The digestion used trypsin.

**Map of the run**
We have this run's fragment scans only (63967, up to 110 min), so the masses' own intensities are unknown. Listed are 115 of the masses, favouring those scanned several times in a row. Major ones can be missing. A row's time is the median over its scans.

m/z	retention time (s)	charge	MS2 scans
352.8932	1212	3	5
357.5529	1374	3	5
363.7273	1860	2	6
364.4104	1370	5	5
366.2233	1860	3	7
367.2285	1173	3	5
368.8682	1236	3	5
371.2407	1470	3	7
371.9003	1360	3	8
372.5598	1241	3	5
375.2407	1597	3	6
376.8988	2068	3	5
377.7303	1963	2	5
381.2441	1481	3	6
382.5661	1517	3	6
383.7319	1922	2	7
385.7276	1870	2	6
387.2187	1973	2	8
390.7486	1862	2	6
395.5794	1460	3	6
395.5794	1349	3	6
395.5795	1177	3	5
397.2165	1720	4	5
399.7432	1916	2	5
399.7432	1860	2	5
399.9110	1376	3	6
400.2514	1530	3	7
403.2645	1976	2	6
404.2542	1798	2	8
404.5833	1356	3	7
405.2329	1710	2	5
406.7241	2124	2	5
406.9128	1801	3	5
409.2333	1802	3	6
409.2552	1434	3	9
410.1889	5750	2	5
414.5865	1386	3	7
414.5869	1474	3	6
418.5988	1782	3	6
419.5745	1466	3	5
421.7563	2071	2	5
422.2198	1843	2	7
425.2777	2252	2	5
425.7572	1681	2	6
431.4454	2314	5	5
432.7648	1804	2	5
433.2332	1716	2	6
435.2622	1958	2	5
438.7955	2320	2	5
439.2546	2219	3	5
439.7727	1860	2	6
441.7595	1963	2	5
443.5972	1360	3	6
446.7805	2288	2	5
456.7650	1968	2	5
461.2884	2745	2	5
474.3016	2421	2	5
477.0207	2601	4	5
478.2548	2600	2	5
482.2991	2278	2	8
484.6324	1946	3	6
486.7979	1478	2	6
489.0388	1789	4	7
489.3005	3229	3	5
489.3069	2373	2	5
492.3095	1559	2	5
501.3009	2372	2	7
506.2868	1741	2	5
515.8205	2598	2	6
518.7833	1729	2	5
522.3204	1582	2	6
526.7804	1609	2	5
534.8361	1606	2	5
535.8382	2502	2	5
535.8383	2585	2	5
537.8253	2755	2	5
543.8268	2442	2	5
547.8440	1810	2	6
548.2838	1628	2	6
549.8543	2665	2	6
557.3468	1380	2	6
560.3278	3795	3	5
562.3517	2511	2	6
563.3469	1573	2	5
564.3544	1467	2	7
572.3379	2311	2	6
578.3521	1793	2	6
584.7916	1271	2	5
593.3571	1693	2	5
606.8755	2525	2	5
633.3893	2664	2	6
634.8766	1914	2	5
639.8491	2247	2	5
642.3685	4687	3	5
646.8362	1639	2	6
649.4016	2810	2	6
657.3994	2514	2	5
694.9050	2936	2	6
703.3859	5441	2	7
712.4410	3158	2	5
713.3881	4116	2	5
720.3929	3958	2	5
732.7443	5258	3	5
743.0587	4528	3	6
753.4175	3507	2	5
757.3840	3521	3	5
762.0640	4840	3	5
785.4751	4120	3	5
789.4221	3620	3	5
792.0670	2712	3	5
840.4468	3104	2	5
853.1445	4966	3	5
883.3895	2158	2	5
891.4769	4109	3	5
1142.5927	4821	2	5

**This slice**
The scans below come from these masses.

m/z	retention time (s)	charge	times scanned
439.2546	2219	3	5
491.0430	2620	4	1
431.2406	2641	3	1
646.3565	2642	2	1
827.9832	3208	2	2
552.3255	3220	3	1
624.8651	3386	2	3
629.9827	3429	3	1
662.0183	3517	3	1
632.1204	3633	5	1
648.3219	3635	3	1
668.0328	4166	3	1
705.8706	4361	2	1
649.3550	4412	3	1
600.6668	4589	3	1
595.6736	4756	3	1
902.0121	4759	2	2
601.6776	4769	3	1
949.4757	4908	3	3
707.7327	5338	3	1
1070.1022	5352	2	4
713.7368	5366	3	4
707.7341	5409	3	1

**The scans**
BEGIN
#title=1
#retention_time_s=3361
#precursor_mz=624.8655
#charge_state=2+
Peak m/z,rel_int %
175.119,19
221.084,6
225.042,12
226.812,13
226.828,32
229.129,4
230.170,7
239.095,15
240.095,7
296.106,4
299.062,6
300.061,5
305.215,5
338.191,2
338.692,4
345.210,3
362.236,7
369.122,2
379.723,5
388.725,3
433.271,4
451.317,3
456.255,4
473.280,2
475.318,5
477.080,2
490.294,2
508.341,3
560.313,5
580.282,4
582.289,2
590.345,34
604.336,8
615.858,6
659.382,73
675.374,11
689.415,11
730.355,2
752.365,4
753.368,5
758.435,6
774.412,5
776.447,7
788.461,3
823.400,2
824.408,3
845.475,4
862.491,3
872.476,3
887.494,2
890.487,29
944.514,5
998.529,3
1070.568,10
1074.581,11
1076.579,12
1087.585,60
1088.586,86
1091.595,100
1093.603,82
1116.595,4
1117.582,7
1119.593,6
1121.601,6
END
Peak identities: [(659.382, "y6"), (590.345, "b3"), (890.487, "b6"), (175.119, "y1"), (689.415, "b4"), (776.447, "b5"), (362.236, "b1"), (758.435, "b5-H2O"), (615.858, "p-H2O^2+"), (774.412, "y7"), (475.318, "b2"), (560.313, "y5"), (305.215, "tag ion"), (456.255, "y4-NH3"), (229.129, "y2-NH3"), (872.476, "b6-H2O"), (862.491, "a6"), (887.494, "y8"), (473.280, "y4")]
Possible identities:
* [+304.2071]-GLDVSNIAR: very strong

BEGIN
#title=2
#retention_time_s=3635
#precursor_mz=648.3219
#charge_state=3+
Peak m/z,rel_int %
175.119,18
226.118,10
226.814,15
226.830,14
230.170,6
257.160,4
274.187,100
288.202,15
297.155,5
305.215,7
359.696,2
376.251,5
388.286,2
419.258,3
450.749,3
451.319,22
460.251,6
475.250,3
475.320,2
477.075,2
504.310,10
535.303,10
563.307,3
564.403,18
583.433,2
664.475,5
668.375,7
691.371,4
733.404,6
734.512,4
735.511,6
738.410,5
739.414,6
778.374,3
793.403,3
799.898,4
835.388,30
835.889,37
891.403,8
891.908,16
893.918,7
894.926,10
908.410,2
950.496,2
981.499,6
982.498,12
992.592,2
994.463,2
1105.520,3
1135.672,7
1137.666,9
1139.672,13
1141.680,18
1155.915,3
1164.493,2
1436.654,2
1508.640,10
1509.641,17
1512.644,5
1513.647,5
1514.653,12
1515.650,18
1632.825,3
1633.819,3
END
Peak identities: [(274.187, "y2"), (835.889, "b12^2+ M+1"), (835.388, "b12^2+"), (175.119, "y1"), (305.215, "tag ion"), (460.251, "y4"), (691.371, "b4"), (257.160, "y2-NH3"), (563.307, "b3"), (419.258, "b1"), (475.250, "y7^2+"), (793.403, "y6"), (994.463, "b7")]
Possible identities:
* [+304.2071]-NSGQMGDRFWADVR: very strong

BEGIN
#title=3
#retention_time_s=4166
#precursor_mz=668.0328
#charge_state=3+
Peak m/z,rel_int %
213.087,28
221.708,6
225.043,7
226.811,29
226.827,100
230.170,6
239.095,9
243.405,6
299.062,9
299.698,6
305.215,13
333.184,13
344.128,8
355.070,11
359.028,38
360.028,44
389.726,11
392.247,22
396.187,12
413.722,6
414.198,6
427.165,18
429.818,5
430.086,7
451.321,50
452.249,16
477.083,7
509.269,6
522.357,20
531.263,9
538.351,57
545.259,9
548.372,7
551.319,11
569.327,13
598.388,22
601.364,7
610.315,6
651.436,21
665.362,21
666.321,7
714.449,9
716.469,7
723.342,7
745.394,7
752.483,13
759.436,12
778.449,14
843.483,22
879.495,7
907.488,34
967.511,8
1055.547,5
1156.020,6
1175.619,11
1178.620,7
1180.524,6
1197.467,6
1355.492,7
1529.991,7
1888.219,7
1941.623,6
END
Peak identities: [(538.351, "y2"), (451.321, "y1"), (907.488, "b5"), (651.436, "y3"), (665.362, "b3"), (452.249, "b1"), (778.449, "b4"), (752.483, "y4"), (305.215, "tag ion"), (551.319, "b2"), (714.449, "b4-CH4SO"), (344.128, "internal PDM"), (879.495, "a5"), (601.364, "b3-CH4SO")]
Possible identities:
* [+304.2071]-M[+15.9949]VNLEPDMTISK[+304.2071]: very strong

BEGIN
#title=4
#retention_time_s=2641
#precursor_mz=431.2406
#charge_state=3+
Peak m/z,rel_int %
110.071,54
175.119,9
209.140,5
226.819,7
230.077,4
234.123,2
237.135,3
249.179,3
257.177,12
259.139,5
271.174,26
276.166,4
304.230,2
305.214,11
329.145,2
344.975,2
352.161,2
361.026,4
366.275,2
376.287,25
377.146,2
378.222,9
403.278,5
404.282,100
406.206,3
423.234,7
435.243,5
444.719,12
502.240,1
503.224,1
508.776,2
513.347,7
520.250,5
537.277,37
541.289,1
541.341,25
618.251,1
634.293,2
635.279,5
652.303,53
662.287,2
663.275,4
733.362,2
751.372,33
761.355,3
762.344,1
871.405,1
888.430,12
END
Peak identities: [(404.282, "b1"), (110.071, "imm. H"), (652.303, "y5"), (537.277, "y4"), (751.372, "y6"), (271.174, "b2^2+"), (376.287, "a1"), (541.341, "b2"), (888.430, "y7"), (444.719, "y7^2+"), (305.214, "tag ion"), (378.222, "b4^2+"), (175.119, "y1"), (513.347, "a2"), (423.234, "y3"), (435.243, "b5^2+"), (635.279, "y5-NH3"), (209.140, "internal HV-CO"), (520.250, "y4-NH3"), (259.139, "y2-NH3"), (276.166, "y2"), (230.077, "internal DN"), (406.206, "y3-NH3"), (237.135, "internal HV"), (329.145, "internal VDN"), (634.293, "y5-H2O"), (352.161, "internal HVD"), (377.146, "internal DNF"), (733.362, "y6-H2O"), (508.776, "b6^2+"), (871.405, "y7-NH3")]
Possible identities:
* [+304.2071]-VHVDNFTR: very strong

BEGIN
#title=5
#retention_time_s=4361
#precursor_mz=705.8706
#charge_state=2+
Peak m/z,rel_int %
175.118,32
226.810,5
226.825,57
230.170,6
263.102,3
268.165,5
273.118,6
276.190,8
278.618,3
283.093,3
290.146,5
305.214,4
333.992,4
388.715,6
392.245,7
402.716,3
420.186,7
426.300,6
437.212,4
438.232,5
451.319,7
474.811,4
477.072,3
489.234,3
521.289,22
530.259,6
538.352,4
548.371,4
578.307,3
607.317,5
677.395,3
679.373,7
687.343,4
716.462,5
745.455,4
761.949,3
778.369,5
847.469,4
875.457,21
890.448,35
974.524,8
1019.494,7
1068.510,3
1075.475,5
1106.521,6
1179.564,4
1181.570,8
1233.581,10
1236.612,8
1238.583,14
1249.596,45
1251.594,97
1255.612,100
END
Peak identities: [(890.448, "y7"), (175.118, "y1"), (521.289, "b2"), (875.457, "b5"), (974.524, "b6"), (1236.612, "b8"), (679.373, "a3"), (420.186, "y3-NH3"), (1019.494, "y8"), (392.245, "b1"), (530.259, "internal PAVFD"), (273.118, "y2-NH3"), (268.165, "internal PAV"), (607.317, "y5"), (290.146, "y2"), (687.343, "y6-NH3"), (305.214, "tag ion"), (437.212, "y3")]
Possible identities:
* [+304.2071]-SEWPAVFDR: very strong

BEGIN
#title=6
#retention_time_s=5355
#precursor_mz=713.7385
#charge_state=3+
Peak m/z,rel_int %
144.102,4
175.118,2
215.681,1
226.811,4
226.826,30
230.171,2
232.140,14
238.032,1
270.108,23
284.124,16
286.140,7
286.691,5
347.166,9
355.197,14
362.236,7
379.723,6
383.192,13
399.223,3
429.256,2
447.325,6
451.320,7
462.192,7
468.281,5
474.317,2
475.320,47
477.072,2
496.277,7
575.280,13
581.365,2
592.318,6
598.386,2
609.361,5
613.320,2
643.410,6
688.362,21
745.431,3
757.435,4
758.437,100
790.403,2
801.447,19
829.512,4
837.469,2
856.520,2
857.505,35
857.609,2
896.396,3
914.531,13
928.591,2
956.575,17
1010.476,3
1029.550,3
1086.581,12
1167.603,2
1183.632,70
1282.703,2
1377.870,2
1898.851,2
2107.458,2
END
Peak identities: [(758.437, "b5"), (1183.632, "y11"), (475.320, "b2"), (857.505, "b6"), (270.108, "internal PGD"), (688.362, "y6"), (801.447, "y7"), (956.575, "b7"), (284.124, "internal PAD"), (232.140, "y2"), (914.531, "y8"), (575.280, "y5"), (383.192, "internal PADV"), (1086.581, "y10"), (347.166, "y3"), (496.277, "internal PGDIL"), (462.192, "y4"), (286.140, "internal ADV"), (362.236, "b1"), (592.318, "y11^2+"), (447.325, "a2"), (643.410, "b4"), (609.361, "internal PGDILL"), (829.512, "a6"), (1029.550, "y9"), (399.223, "internal GDIL"), (1282.703, "y12"), (175.118, "y1")]
Possible identities:
* [+304.2071]-GLPADVVPGDILLLDDGR: very strong

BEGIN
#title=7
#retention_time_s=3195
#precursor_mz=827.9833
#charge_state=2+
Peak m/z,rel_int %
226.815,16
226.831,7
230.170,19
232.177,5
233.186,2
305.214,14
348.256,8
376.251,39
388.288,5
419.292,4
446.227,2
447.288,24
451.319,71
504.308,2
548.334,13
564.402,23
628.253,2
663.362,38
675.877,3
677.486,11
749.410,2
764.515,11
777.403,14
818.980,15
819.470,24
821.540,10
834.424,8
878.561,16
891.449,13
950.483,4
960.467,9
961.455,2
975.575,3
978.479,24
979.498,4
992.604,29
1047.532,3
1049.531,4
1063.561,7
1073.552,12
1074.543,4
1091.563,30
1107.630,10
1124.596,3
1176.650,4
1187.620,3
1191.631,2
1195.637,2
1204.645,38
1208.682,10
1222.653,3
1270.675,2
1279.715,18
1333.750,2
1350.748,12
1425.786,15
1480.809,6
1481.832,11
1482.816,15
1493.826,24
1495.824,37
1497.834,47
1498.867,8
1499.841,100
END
Peak identities: [(451.319, "y1"), (376.251, "b1"), (1204.645, "b10"), (663.362, "b4"), (1091.563, "b9"), (992.604, "y7"), (447.288, "b2"), (978.479, "b8"), (819.470, "p-NH3^2+"), (564.402, "y2"), (1279.715, "y10"), (878.561, "y6"), (818.980, "p-H2O^2+"), (305.214, "tag ion"), (777.403, "b5"), (548.334, "b3"), (891.449, "b7"), (1073.552, "b9-H2O"), (677.486, "y3"), (764.515, "y4"), (1208.682, "y9"), (1107.630, "y8"), (821.540, "y5"), (960.467, "b8-H2O"), (834.424, "b6"), (348.256, "a1"), (1063.561, "a9"), (950.483, "a8"), (419.292, "a2"), (1176.650, "a10"), (1074.543, "b9-NH3"), (975.575, "y7-NH3"), (1187.620, "b10-NH3"), (749.410, "a5"), (961.455, "b8-NH3")]
Possible identities:
* [+304.2071]-AATDNGGSLIK[+304.2071]: very strong

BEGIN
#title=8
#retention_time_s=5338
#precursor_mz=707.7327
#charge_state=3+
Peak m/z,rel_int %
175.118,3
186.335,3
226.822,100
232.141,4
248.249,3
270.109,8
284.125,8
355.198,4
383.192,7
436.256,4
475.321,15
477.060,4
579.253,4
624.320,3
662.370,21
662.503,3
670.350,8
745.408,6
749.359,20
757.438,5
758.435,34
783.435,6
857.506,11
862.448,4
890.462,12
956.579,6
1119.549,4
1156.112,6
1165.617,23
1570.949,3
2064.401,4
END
Peak identities: [(758.435, "b5"), (1165.617, "y11"), (475.321, "b2"), (857.506, "b6"), (284.125, "internal PAD"), (270.109, "internal PGD"), (670.350, "y6"), (383.192, "internal PADV"), (956.579, "b7"), (783.435, "y7"), (232.141, "y2"), (175.118, "y1")]
Possible identities:
* [+304.2071]-GLPADVVPGDILLLD[-18.0106]DGR: very weak
* [+304.2071]-GLPADVVPGDILLLDD[-18.0106]GR: very weak

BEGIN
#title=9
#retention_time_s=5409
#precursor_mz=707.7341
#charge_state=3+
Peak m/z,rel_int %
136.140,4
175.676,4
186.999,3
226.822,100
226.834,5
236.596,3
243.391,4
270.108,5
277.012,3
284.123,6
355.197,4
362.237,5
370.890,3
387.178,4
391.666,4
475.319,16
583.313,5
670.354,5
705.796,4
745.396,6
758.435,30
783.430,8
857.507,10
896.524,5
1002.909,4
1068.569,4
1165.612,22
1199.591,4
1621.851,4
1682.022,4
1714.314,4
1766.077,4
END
Peak identities: [(758.435, "b5"), (1165.612, "y11"), (475.319, "b2"), (857.507, "b6"), (783.430, "y7"), (284.123, "internal PAD"), (270.108, "internal PGD"), (896.524, "y8"), (362.237, "b1"), (583.313, "y11^2+"), (670.354, "y6"), (1068.569, "y10")]
Possible identities:
* [+304.2071]-GLPADVVPGDILLLD[-18.0106]DGR: weak
* [+304.2071]-GLPADVVPGDILLLDD[-18.0106]GR: weak

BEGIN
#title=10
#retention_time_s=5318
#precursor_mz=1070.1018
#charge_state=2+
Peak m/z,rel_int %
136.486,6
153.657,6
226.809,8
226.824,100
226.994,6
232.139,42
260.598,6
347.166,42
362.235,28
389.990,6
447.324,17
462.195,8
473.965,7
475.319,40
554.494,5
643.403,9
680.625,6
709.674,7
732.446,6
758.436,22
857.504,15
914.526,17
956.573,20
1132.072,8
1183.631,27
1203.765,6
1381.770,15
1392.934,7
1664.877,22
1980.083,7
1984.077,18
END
Same neutral mass as scan 6, at another charge. Recurring here: scan 6's b5, b6, b7, y2, y3, y4, y8 and y11.
Peak identities: [(347.166, "y3"), (232.139, "y2"), (475.319, "b2"), (362.235, "b1"), (1183.631, "y11"), (758.436, "b5"), (1664.877, "y16"), (956.573, "b7"), (447.324, "a2"), (914.526, "y8"), (1381.770, "y13"), (857.504, "b6"), (643.403, "b4"), (462.195, "y4")]
Possible identities:
* [+304.2071]-GLPADVVPGDILLLDDGR: very strong

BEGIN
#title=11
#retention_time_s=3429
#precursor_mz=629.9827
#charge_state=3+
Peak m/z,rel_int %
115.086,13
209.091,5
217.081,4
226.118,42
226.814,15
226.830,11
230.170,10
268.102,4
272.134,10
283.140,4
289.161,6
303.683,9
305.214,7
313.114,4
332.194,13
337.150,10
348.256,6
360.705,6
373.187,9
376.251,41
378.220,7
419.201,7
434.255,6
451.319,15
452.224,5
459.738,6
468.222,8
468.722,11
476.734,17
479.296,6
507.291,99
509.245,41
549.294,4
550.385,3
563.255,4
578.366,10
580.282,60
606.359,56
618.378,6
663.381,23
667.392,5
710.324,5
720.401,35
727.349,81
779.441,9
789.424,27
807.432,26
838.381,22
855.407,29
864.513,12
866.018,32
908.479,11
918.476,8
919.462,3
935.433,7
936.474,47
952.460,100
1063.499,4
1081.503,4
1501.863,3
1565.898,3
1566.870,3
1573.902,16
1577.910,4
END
Peak identities: [(952.460, "y8"), (507.291, "b2"), (727.349, "y6"), (580.282, "y5"), (606.359, "b3"), (936.474, "b7"), (226.118, "internal PQ"), (376.251, "b1"), (509.245, "y4"), (720.401, "b5"), (855.407, "y7"), (789.424, "b6-H2O"), (807.432, "b6"), (663.381, "b4"), (838.381, "y7-NH3"), (476.734, "y8^2+"), (908.479, "a7"), (578.366, "a3"), (272.134, "y2-NH3"), (779.441, "a6"), (373.187, "internal PQF"), (468.222, "y8-NH3^2+"), (305.214, "tag ion"), (935.433, "y8-NH3"), (479.296, "a2"), (289.161, "y2"), (348.256, "a1"), (452.224, "y3"), (710.324, "y6-NH3"), (563.255, "y5-NH3"), (217.081, "internal SE"), (1063.499, "y9-H2O"), (1081.503, "y9")]
Possible identities:
* [+304.2071]-AMVGGSEPQFAGYNR: very strong

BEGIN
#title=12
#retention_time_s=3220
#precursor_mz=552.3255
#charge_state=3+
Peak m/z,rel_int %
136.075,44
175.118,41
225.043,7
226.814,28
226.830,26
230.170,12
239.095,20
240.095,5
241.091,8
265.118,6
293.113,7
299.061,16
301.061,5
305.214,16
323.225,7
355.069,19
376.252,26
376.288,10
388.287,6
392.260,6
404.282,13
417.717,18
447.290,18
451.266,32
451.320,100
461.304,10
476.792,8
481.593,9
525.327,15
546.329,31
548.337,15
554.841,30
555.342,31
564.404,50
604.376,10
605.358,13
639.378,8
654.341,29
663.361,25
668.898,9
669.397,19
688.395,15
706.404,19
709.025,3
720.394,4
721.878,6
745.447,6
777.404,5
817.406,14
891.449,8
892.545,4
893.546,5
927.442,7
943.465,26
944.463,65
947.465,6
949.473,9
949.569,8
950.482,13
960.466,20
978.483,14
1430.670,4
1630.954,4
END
Same neutral mass as scan 7, at another charge and at about the same time. Shared peaks include scan 7's b2, b3, b4, b5, b7, b8, y1 and y2.
Peak identities: [(451.320, "y1"), (564.404, "y2"), (376.252, "b1"), (663.361, "b4"), (960.466, "b8-H2O"), (447.290, "b2"), (305.214, "tag ion"), (548.337, "b3"), (978.483, "b8"), (817.406, "b6-NH3"), (950.482, "a8"), (891.449, "b7"), (777.404, "b5")]
Possible identities:
* [+304.2071]-AATDNGGSLIK[+304.2071]: very strong

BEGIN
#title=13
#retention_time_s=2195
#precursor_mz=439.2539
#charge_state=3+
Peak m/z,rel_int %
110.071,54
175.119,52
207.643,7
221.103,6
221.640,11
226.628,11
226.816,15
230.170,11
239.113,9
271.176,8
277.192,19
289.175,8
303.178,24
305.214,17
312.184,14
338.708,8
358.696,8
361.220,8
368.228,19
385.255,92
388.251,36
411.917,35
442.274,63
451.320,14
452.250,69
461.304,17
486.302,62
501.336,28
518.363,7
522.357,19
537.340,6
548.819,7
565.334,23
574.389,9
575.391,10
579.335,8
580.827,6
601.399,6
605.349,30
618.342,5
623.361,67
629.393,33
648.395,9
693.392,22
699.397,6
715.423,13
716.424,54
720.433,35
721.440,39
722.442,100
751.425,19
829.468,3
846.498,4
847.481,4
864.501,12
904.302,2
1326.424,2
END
Peak identities: [(385.255, "y3"), (452.250, "b1"), (623.361, "y5"), (486.302, "y4"), (110.071, "imm. H"), (175.119, "y1"), (629.393, "b3-CH4SO"), (605.349, "y5-H2O"), (501.336, "b2-CH4SO"), (303.178, "y5-H2O^2+"), (565.334, "b2"), (693.392, "b3"), (368.228, "y3-NH3"), (751.425, "y6"), (305.214, "tag ion"), (312.184, "y5^2+"), (864.501, "y7"), (239.113, "internal HT"), (271.176, "y2-NH3"), (221.103, "internal HT-H2O"), (537.340, "a2"), (847.481, "y7-NH3"), (846.498, "y7-H2O")]
Possible identities:
* [+304.2071]-M[+15.9949]LQHTPIR: very strong

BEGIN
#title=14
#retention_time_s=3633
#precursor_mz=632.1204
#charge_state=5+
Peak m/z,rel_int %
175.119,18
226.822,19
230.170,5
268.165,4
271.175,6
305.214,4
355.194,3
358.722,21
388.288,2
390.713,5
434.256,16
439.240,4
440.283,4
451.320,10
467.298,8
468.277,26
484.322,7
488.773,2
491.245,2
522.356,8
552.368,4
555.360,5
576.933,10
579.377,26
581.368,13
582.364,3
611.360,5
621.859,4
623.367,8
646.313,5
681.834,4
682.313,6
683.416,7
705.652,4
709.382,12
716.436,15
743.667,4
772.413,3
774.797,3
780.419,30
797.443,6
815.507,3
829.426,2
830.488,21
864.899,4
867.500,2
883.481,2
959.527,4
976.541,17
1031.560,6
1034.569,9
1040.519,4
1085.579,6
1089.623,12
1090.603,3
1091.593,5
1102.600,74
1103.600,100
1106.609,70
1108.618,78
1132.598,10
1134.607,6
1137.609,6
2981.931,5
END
Peak identities: [(579.377, "y3"), (468.277, "b1"), (358.722, "y4^2+"), (716.436, "y4"), (576.933, "b13^3+"), (451.320, "y1"), (522.356, "y2"), (646.313, "b9^2+"), (743.667, "b17^3+"), (1040.519, "b7"), (864.899, "b13^2+"), (305.214, "tag ion"), (621.859, "y9^2+"), (681.834, "b10^2+"), (440.283, "a1"), (705.652, "b16^3+"), (815.507, "y5"), (772.413, "y11^2+"), (829.426, "y12^2+")]
Possible identities:
* [+304.2071]-YITDGADHNAHNDWEANLVHGAK[+304.2071]: very strong

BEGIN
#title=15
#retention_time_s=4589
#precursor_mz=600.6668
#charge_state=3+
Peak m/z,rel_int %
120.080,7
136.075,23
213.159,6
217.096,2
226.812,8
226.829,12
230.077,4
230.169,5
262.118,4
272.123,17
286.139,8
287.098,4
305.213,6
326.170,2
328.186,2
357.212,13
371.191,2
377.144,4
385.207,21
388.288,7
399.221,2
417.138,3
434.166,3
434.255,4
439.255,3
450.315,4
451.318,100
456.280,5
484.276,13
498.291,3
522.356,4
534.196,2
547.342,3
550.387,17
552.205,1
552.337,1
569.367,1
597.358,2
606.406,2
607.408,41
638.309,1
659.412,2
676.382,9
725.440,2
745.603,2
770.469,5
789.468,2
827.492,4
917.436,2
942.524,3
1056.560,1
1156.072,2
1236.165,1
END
Peak identities: [(451.318, "y1"), (607.408, "y3"), (136.075, "imm. Y"), (385.207, "b4"), (550.387, "y2"), (272.123, "b3"), (484.276, "b5"), (357.212, "a4"), (286.139, "internal GDI"), (120.080, "imm. F"), (213.159, "internal IV"), (305.213, "tag ion"), (456.280, "a5"), (770.469, "y4"), (262.118, "internal FN"), (827.492, "y5"), (377.144, "internal FND"), (230.077, "internal ND"), (287.098, "internal NDG"), (434.166, "internal FNDG"), (942.524, "y6"), (328.186, "internal DIV"), (597.358, "b6"), (569.367, "a6"), (1056.560, "y7")]
Possible identities:
* VGDIVIFNDGYGVK[+304.2071]: very strong

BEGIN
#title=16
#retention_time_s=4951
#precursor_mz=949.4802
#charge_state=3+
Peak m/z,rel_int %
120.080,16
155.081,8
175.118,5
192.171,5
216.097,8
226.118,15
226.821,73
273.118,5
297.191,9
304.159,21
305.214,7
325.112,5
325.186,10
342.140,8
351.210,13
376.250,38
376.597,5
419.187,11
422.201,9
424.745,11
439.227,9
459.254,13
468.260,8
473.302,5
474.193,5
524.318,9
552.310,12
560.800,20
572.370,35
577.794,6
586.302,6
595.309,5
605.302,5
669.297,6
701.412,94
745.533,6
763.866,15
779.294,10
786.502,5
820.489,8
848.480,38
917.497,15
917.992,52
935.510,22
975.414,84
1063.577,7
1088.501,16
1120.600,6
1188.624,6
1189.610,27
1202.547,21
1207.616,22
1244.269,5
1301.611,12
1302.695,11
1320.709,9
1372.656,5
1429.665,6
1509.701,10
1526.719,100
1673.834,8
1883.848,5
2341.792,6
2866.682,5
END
Peak identities: [(1526.719, "y14"), (701.412, "b4"), (975.414, "y8"), (848.480, "b5"), (376.250, "b1"), (572.370, "b3"), (1189.610, "b9-H2O"), (935.510, "b6"), (1207.616, "b9"), (304.159, "y2"), (1202.547, "y10"), (120.080, "imm. F"), (1088.501, "y9"), (226.118, "internal PGA"), (763.866, "y14^2+"), (917.497, "b6-H2O"), (552.310, "internal PGAVNL"), (1301.611, "y11"), (1302.695, "b10-H2O"), (419.187, "y3"), (325.186, "internal NLP"), (779.294, "y6"), (1509.701, "y14-NH3"), (1320.709, "b10"), (439.227, "internal PGAVN"), (216.097, "internal SQ"), (155.081, "internal PG"), (820.489, "a5"), (1063.577, "b7"), (305.214, "tag ion"), (1120.600, "b8"), (1429.665, "y13"), (273.118, "internal SQG"), (473.302, "b2"), (175.118, "y1"), (1372.656, "y12")]
Possible identities:
* [+304.2071]-APVEFSQGSIPGAVNLPVMNDDER: very strong

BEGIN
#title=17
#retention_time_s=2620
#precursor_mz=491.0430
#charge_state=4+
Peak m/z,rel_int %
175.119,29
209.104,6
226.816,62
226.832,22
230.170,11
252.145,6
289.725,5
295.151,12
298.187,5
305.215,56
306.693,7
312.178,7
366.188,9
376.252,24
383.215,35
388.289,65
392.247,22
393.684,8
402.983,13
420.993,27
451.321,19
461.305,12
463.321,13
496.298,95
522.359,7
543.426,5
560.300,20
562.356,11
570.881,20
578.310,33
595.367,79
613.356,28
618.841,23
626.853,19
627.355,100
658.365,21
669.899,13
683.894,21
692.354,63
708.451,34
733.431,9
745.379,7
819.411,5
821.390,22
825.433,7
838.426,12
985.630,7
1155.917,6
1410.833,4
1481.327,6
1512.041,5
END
Peak identities: [(627.355, "b6^2+"), (496.298, "y4"), (595.367, "y5"), (692.354, "b4"), (305.215, "tag ion"), (383.215, "y3"), (708.451, "y6"), (578.310, "b3"), (175.119, "y1"), (376.252, "b1"), (618.841, "b6-NH3^2+"), (821.390, "b5"), (683.894, "b7^2+"), (570.881, "y7^2+"), (560.300, "b3-H2O"), (295.151, "y2-NH3"), (562.356, "internal EK[+304.2071]"), (733.431, "b8^2+"), (366.188, "y3-NH3"), (312.178, "y2"), (209.104, "internal AH"), (298.187, "y5^2+")]
Possible identities:
* [+304.2071]-ADSNEK[+304.2071]IVIAHR: very strong

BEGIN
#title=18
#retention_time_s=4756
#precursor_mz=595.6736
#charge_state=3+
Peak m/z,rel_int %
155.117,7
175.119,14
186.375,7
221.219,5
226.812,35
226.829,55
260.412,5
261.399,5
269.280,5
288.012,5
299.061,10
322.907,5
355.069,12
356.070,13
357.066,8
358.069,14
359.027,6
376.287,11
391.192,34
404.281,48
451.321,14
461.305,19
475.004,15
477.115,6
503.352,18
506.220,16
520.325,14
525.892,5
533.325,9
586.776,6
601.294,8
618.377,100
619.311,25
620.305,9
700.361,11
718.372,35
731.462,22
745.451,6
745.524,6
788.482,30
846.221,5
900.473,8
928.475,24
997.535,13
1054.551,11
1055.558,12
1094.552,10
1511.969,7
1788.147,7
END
Peak identities: [(618.377, "b3"), (404.281, "b1"), (718.372, "y6"), (391.192, "y3"), (788.482, "b5"), (731.462, "b4"), (503.352, "b2"), (506.220, "y4"), (175.119, "y1"), (997.535, "y9"), (1055.558, "y10 M+1"), (376.287, "a1"), (1054.551, "y10"), (700.361, "y6-H2O"), (900.473, "y8"), (601.294, "y5-H2O")]
Possible identities:
* [+304.2071]-VVDLGPT[-18.0106]VVLDSER: strong

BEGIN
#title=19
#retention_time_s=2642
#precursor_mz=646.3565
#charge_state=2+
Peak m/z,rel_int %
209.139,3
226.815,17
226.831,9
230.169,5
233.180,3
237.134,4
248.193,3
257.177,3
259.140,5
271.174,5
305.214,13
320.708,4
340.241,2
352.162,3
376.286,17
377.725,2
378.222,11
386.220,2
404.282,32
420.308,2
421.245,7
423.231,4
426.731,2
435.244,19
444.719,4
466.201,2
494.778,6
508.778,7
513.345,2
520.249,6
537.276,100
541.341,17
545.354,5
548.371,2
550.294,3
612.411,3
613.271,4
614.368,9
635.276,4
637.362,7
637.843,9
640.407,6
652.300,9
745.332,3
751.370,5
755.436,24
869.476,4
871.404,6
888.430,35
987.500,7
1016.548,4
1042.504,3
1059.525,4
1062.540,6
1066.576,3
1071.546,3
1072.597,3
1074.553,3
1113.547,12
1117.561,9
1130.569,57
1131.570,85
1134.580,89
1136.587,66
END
Same neutral mass as scan 4, in a different charge state and at about the same time. Recurring here: scan 4's b5^2+, b6^2+, y3, y4, y5, y6, y7 and y7^2+.
Peak identities: [(537.276, "y4"), (888.430, "y7"), (404.282, "b1"), (755.436, "b4"), (435.244, "b5^2+"), (376.286, "a1"), (541.341, "b2"), (305.214, "tag ion"), (378.222, "b4^2+"), (637.843, "p-NH3^2+"), (652.300, "y5"), (508.778, "b6^2+"), (520.249, "y4-NH3"), (871.404, "y7-NH3"), (640.407, "b3"), (259.140, "y2-NH3"), (751.370, "y6"), (1016.548, "b6"), (444.719, "y7^2+"), (635.276, "y5-NH3"), (423.231, "y3"), (237.134, "internal HV"), (869.476, "b5"), (550.294, "b7-H2O^2+"), (612.411, "a3"), (352.162, "internal HVD"), (209.139, "internal HV-CO"), (466.201, "internal HVDN"), (426.731, "b5-NH3^2+"), (513.345, "a2")]
Possible identities:
* [+304.2071]-VHVDNFTR: very strong

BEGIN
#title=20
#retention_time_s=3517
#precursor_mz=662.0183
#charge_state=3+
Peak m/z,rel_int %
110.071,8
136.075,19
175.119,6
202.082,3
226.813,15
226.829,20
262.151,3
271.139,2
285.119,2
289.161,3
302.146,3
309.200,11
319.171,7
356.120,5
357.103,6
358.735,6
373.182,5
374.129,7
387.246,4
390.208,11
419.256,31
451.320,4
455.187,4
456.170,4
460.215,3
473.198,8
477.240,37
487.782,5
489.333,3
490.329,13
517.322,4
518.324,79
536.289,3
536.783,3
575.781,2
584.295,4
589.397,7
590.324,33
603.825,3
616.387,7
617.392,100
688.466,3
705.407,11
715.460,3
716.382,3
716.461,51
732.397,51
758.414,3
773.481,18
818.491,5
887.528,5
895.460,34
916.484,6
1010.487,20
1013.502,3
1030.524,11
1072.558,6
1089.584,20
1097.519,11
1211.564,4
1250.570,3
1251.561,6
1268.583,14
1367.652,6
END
Peak identities: [(617.392, "b3"), (518.324, "b2"), (716.461, "b4"), (732.397, "y8"), (477.240, "y5"), (895.460, "y9"), (590.324, "y6"), (419.256, "b1"), (1089.584, "b8"), (1010.487, "y10"), (136.075, "imm. Y"), (773.481, "b5"), (1268.583, "y13"), (490.329, "a2"), (390.208, "y4"), (1097.519, "y11"), (319.171, "y3"), (589.397, "a3"), (374.129, "internal GNSD"), (1367.652, "y14"), (175.119, "y1"), (1251.561, "y13-NH3"), (1072.558, "b8-NH3"), (887.528, "b6"), (373.182, "y4-NH3"), (1211.564, "y12"), (202.082, "internal NS"), (688.466, "a4"), (302.146, "y3-NH3"), (460.215, "y5-NH3"), (262.151, "y2"), (1250.570, "y13-H2O"), (271.139, "internal VGN")]
Possible identities:
* [+304.2071]-NVVVGNSDYAALSAGSR: very strong

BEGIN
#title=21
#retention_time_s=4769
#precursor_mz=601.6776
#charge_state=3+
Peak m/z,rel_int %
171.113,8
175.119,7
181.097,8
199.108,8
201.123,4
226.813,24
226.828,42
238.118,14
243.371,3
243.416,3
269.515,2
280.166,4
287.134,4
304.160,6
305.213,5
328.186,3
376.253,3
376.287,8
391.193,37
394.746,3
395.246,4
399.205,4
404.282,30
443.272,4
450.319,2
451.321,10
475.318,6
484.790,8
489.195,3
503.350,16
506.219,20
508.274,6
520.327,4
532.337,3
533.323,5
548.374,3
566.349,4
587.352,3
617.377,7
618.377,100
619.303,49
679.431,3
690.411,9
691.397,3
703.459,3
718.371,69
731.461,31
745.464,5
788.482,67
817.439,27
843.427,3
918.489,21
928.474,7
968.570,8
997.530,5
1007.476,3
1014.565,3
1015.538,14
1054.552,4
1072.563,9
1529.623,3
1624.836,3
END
Compared with scan 18, the neutral mass is about 18.01 Da heavier. Shared peaks include that scan's b2, b3, b4, b5, y1, y3, y4 and y6. Shifted by that mass: scan 18's y8 to 918.489, y9 to 1015.538, y10 to 1072.563.
Peak identities: [(618.377, "b3"), (718.371, "y6"), (788.482, "b5"), (619.303, "y5"), (391.193, "y3"), (731.461, "b4"), (404.282, "b1"), (817.439, "y7"), (918.489, "y8"), (506.219, "y4"), (503.350, "b2"), (1015.538, "y9"), (1072.563, "y10"), (181.097, "internal PT-H2O"), (376.287, "a1"), (968.570, "b7-H2O"), (199.108, "internal PT"), (171.113, "internal LG"), (175.119, "y1"), (508.274, "y9^2+"), (304.160, "y2"), (305.213, "tag ion"), (997.530, "y9-H2O"), (201.123, "internal TV"), (1054.552, "y10-H2O"), (287.134, "y2-NH3"), (328.186, "internal VDL"), (489.195, "y4-NH3")]
Possible identities:
* [+304.2071]-VVDLGPTVVLDSER: very strong

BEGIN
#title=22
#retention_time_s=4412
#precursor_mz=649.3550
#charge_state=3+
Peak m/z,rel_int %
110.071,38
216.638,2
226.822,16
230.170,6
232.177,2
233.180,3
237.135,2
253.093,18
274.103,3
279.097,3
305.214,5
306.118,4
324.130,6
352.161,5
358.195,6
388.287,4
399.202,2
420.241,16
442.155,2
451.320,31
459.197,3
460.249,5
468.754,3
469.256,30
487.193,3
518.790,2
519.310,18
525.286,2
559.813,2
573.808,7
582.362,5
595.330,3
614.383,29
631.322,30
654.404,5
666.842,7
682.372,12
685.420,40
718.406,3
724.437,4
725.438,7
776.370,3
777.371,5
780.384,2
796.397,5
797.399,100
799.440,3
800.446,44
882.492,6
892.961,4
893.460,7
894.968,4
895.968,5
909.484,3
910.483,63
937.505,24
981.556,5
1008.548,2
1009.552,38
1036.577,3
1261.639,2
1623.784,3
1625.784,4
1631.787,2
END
Peak identities: [(797.399, "b4"), (910.483, "b5"), (800.446, "y4"), (685.420, "y3"), (110.071, "imm. H"), (1009.552, "b6"), (451.320, "y1"), (469.256, "y5^2+"), (631.322, "b8^2+"), (614.383, "y2"), (937.505, "y5"), (519.310, "b2"), (253.093, "internal HD"), (420.241, "b1"), (682.372, "b3"), (666.842, "b9^2+"), (573.808, "b7^2+"), (324.130, "internal HDA"), (882.492, "a5"), (305.214, "tag ion"), (981.556, "a6"), (352.161, "internal VHD"), (460.249, "y5-H2O^2+"), (279.097, "internal YD"), (487.193, "internal HDAY"), (1036.577, "y6"), (1261.639, "b8"), (237.135, "internal VH"), (518.790, "y6^2+")]
Possible identities:
* [+304.2071]-DVYDLVHDAYK[+304.2071]: very strong

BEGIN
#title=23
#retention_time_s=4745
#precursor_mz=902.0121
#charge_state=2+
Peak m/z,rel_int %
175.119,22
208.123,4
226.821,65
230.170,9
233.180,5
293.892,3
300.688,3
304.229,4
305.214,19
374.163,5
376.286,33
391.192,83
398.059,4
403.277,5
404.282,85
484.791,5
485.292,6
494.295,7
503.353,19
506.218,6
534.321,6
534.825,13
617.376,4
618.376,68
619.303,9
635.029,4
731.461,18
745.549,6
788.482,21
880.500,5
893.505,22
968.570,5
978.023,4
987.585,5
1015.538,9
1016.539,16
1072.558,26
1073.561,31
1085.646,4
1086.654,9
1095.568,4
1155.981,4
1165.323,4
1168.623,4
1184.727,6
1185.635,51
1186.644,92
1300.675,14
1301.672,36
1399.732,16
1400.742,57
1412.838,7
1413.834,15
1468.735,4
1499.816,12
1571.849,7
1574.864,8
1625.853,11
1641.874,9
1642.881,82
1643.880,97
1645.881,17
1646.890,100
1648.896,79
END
Same neutral mass as scan 21, at another charge and at about the same time. The peaks in common include that scan's b4, b5, y1, y3, y4, y5, y9 and y10.
Peak identities: [(404.282, "b1"), (391.192, "y3"), (618.376, "b3"), (1185.635, "y11"), (376.286, "a1"), (1073.561, "y10 M+1"), (1072.558, "y10"), (175.119, "y1"), (893.505, "p-NH3^2+"), (788.482, "b5"), (503.353, "b2"), (305.214, "tag ion"), (731.461, "b4"), (1399.732, "y13"), (1300.675, "y12"), (1015.538, "y9"), (619.303, "y5"), (1412.838, "b11"), (506.218, "y4"), (1184.727, "b9"), (374.163, "y3-NH3"), (968.570, "b7-H2O"), (1168.623, "y11-NH3"), (1085.646, "b8")]
Possible identities:
* [+304.2071]-VVDLGPTVVLDSER: very strong

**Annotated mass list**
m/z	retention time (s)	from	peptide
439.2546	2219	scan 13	[+304.2071]-M[+15.9949]LQHTPIR
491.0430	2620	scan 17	[+304.2071]-ADSNEK[+304.2071]IVIAHR
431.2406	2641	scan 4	[+304.2071]-VHVDNFTR
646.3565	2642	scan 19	[+304.2071]-VHVDNFTR
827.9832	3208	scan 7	[+304.2071]-AATDNGGSLIK[+304.2071]
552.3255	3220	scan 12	[+304.2071]-AATDNGGSLIK[+304.2071]
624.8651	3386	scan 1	[+304.2071]-GLDVSNIAR
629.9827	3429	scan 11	[+304.2071]-AMVGGSEPQFAGYNR
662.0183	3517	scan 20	[+304.2071]-NVVVGNSDYAALSAGSR
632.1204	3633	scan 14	[+304.2071]-YITDGADHNAHNDWEANLVHGAK[+304.2071]
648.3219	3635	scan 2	[+304.2071]-NSGQMGDRFWADVR
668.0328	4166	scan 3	[+304.2071]-M[+15.9949]VNLEPDMTISK[+304.2071]
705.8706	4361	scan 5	[+304.2071]-SEWPAVFDR
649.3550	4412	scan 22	[+304.2071]-DVYDLVHDAYK[+304.2071]
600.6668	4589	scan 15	VGDIVIFNDGYGVK[+304.2071]
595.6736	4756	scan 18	[+304.2071]-VVDLGPT[-18.0106]VVLDSER
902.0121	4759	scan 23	[+304.2071]-VVDLGPTVVLDSER
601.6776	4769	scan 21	[+304.2071]-VVDLGPTVVLDSER
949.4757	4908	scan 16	[+304.2071]-APVEFSQGSIPGAVNLPVMNDDER
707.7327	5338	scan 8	[+304.2071]-GLPADVVPGDILLLD[-18.0106]DGR (only a guess)
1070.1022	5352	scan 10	[+304.2071]-GLPADVVPGDILLLDDGR
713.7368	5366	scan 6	[+304.2071]-GLPADVVPGDILLLDDGR
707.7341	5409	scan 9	[+304.2071]-GLPADVVPGDILLLD[-18.0106]DGR (site uncertain)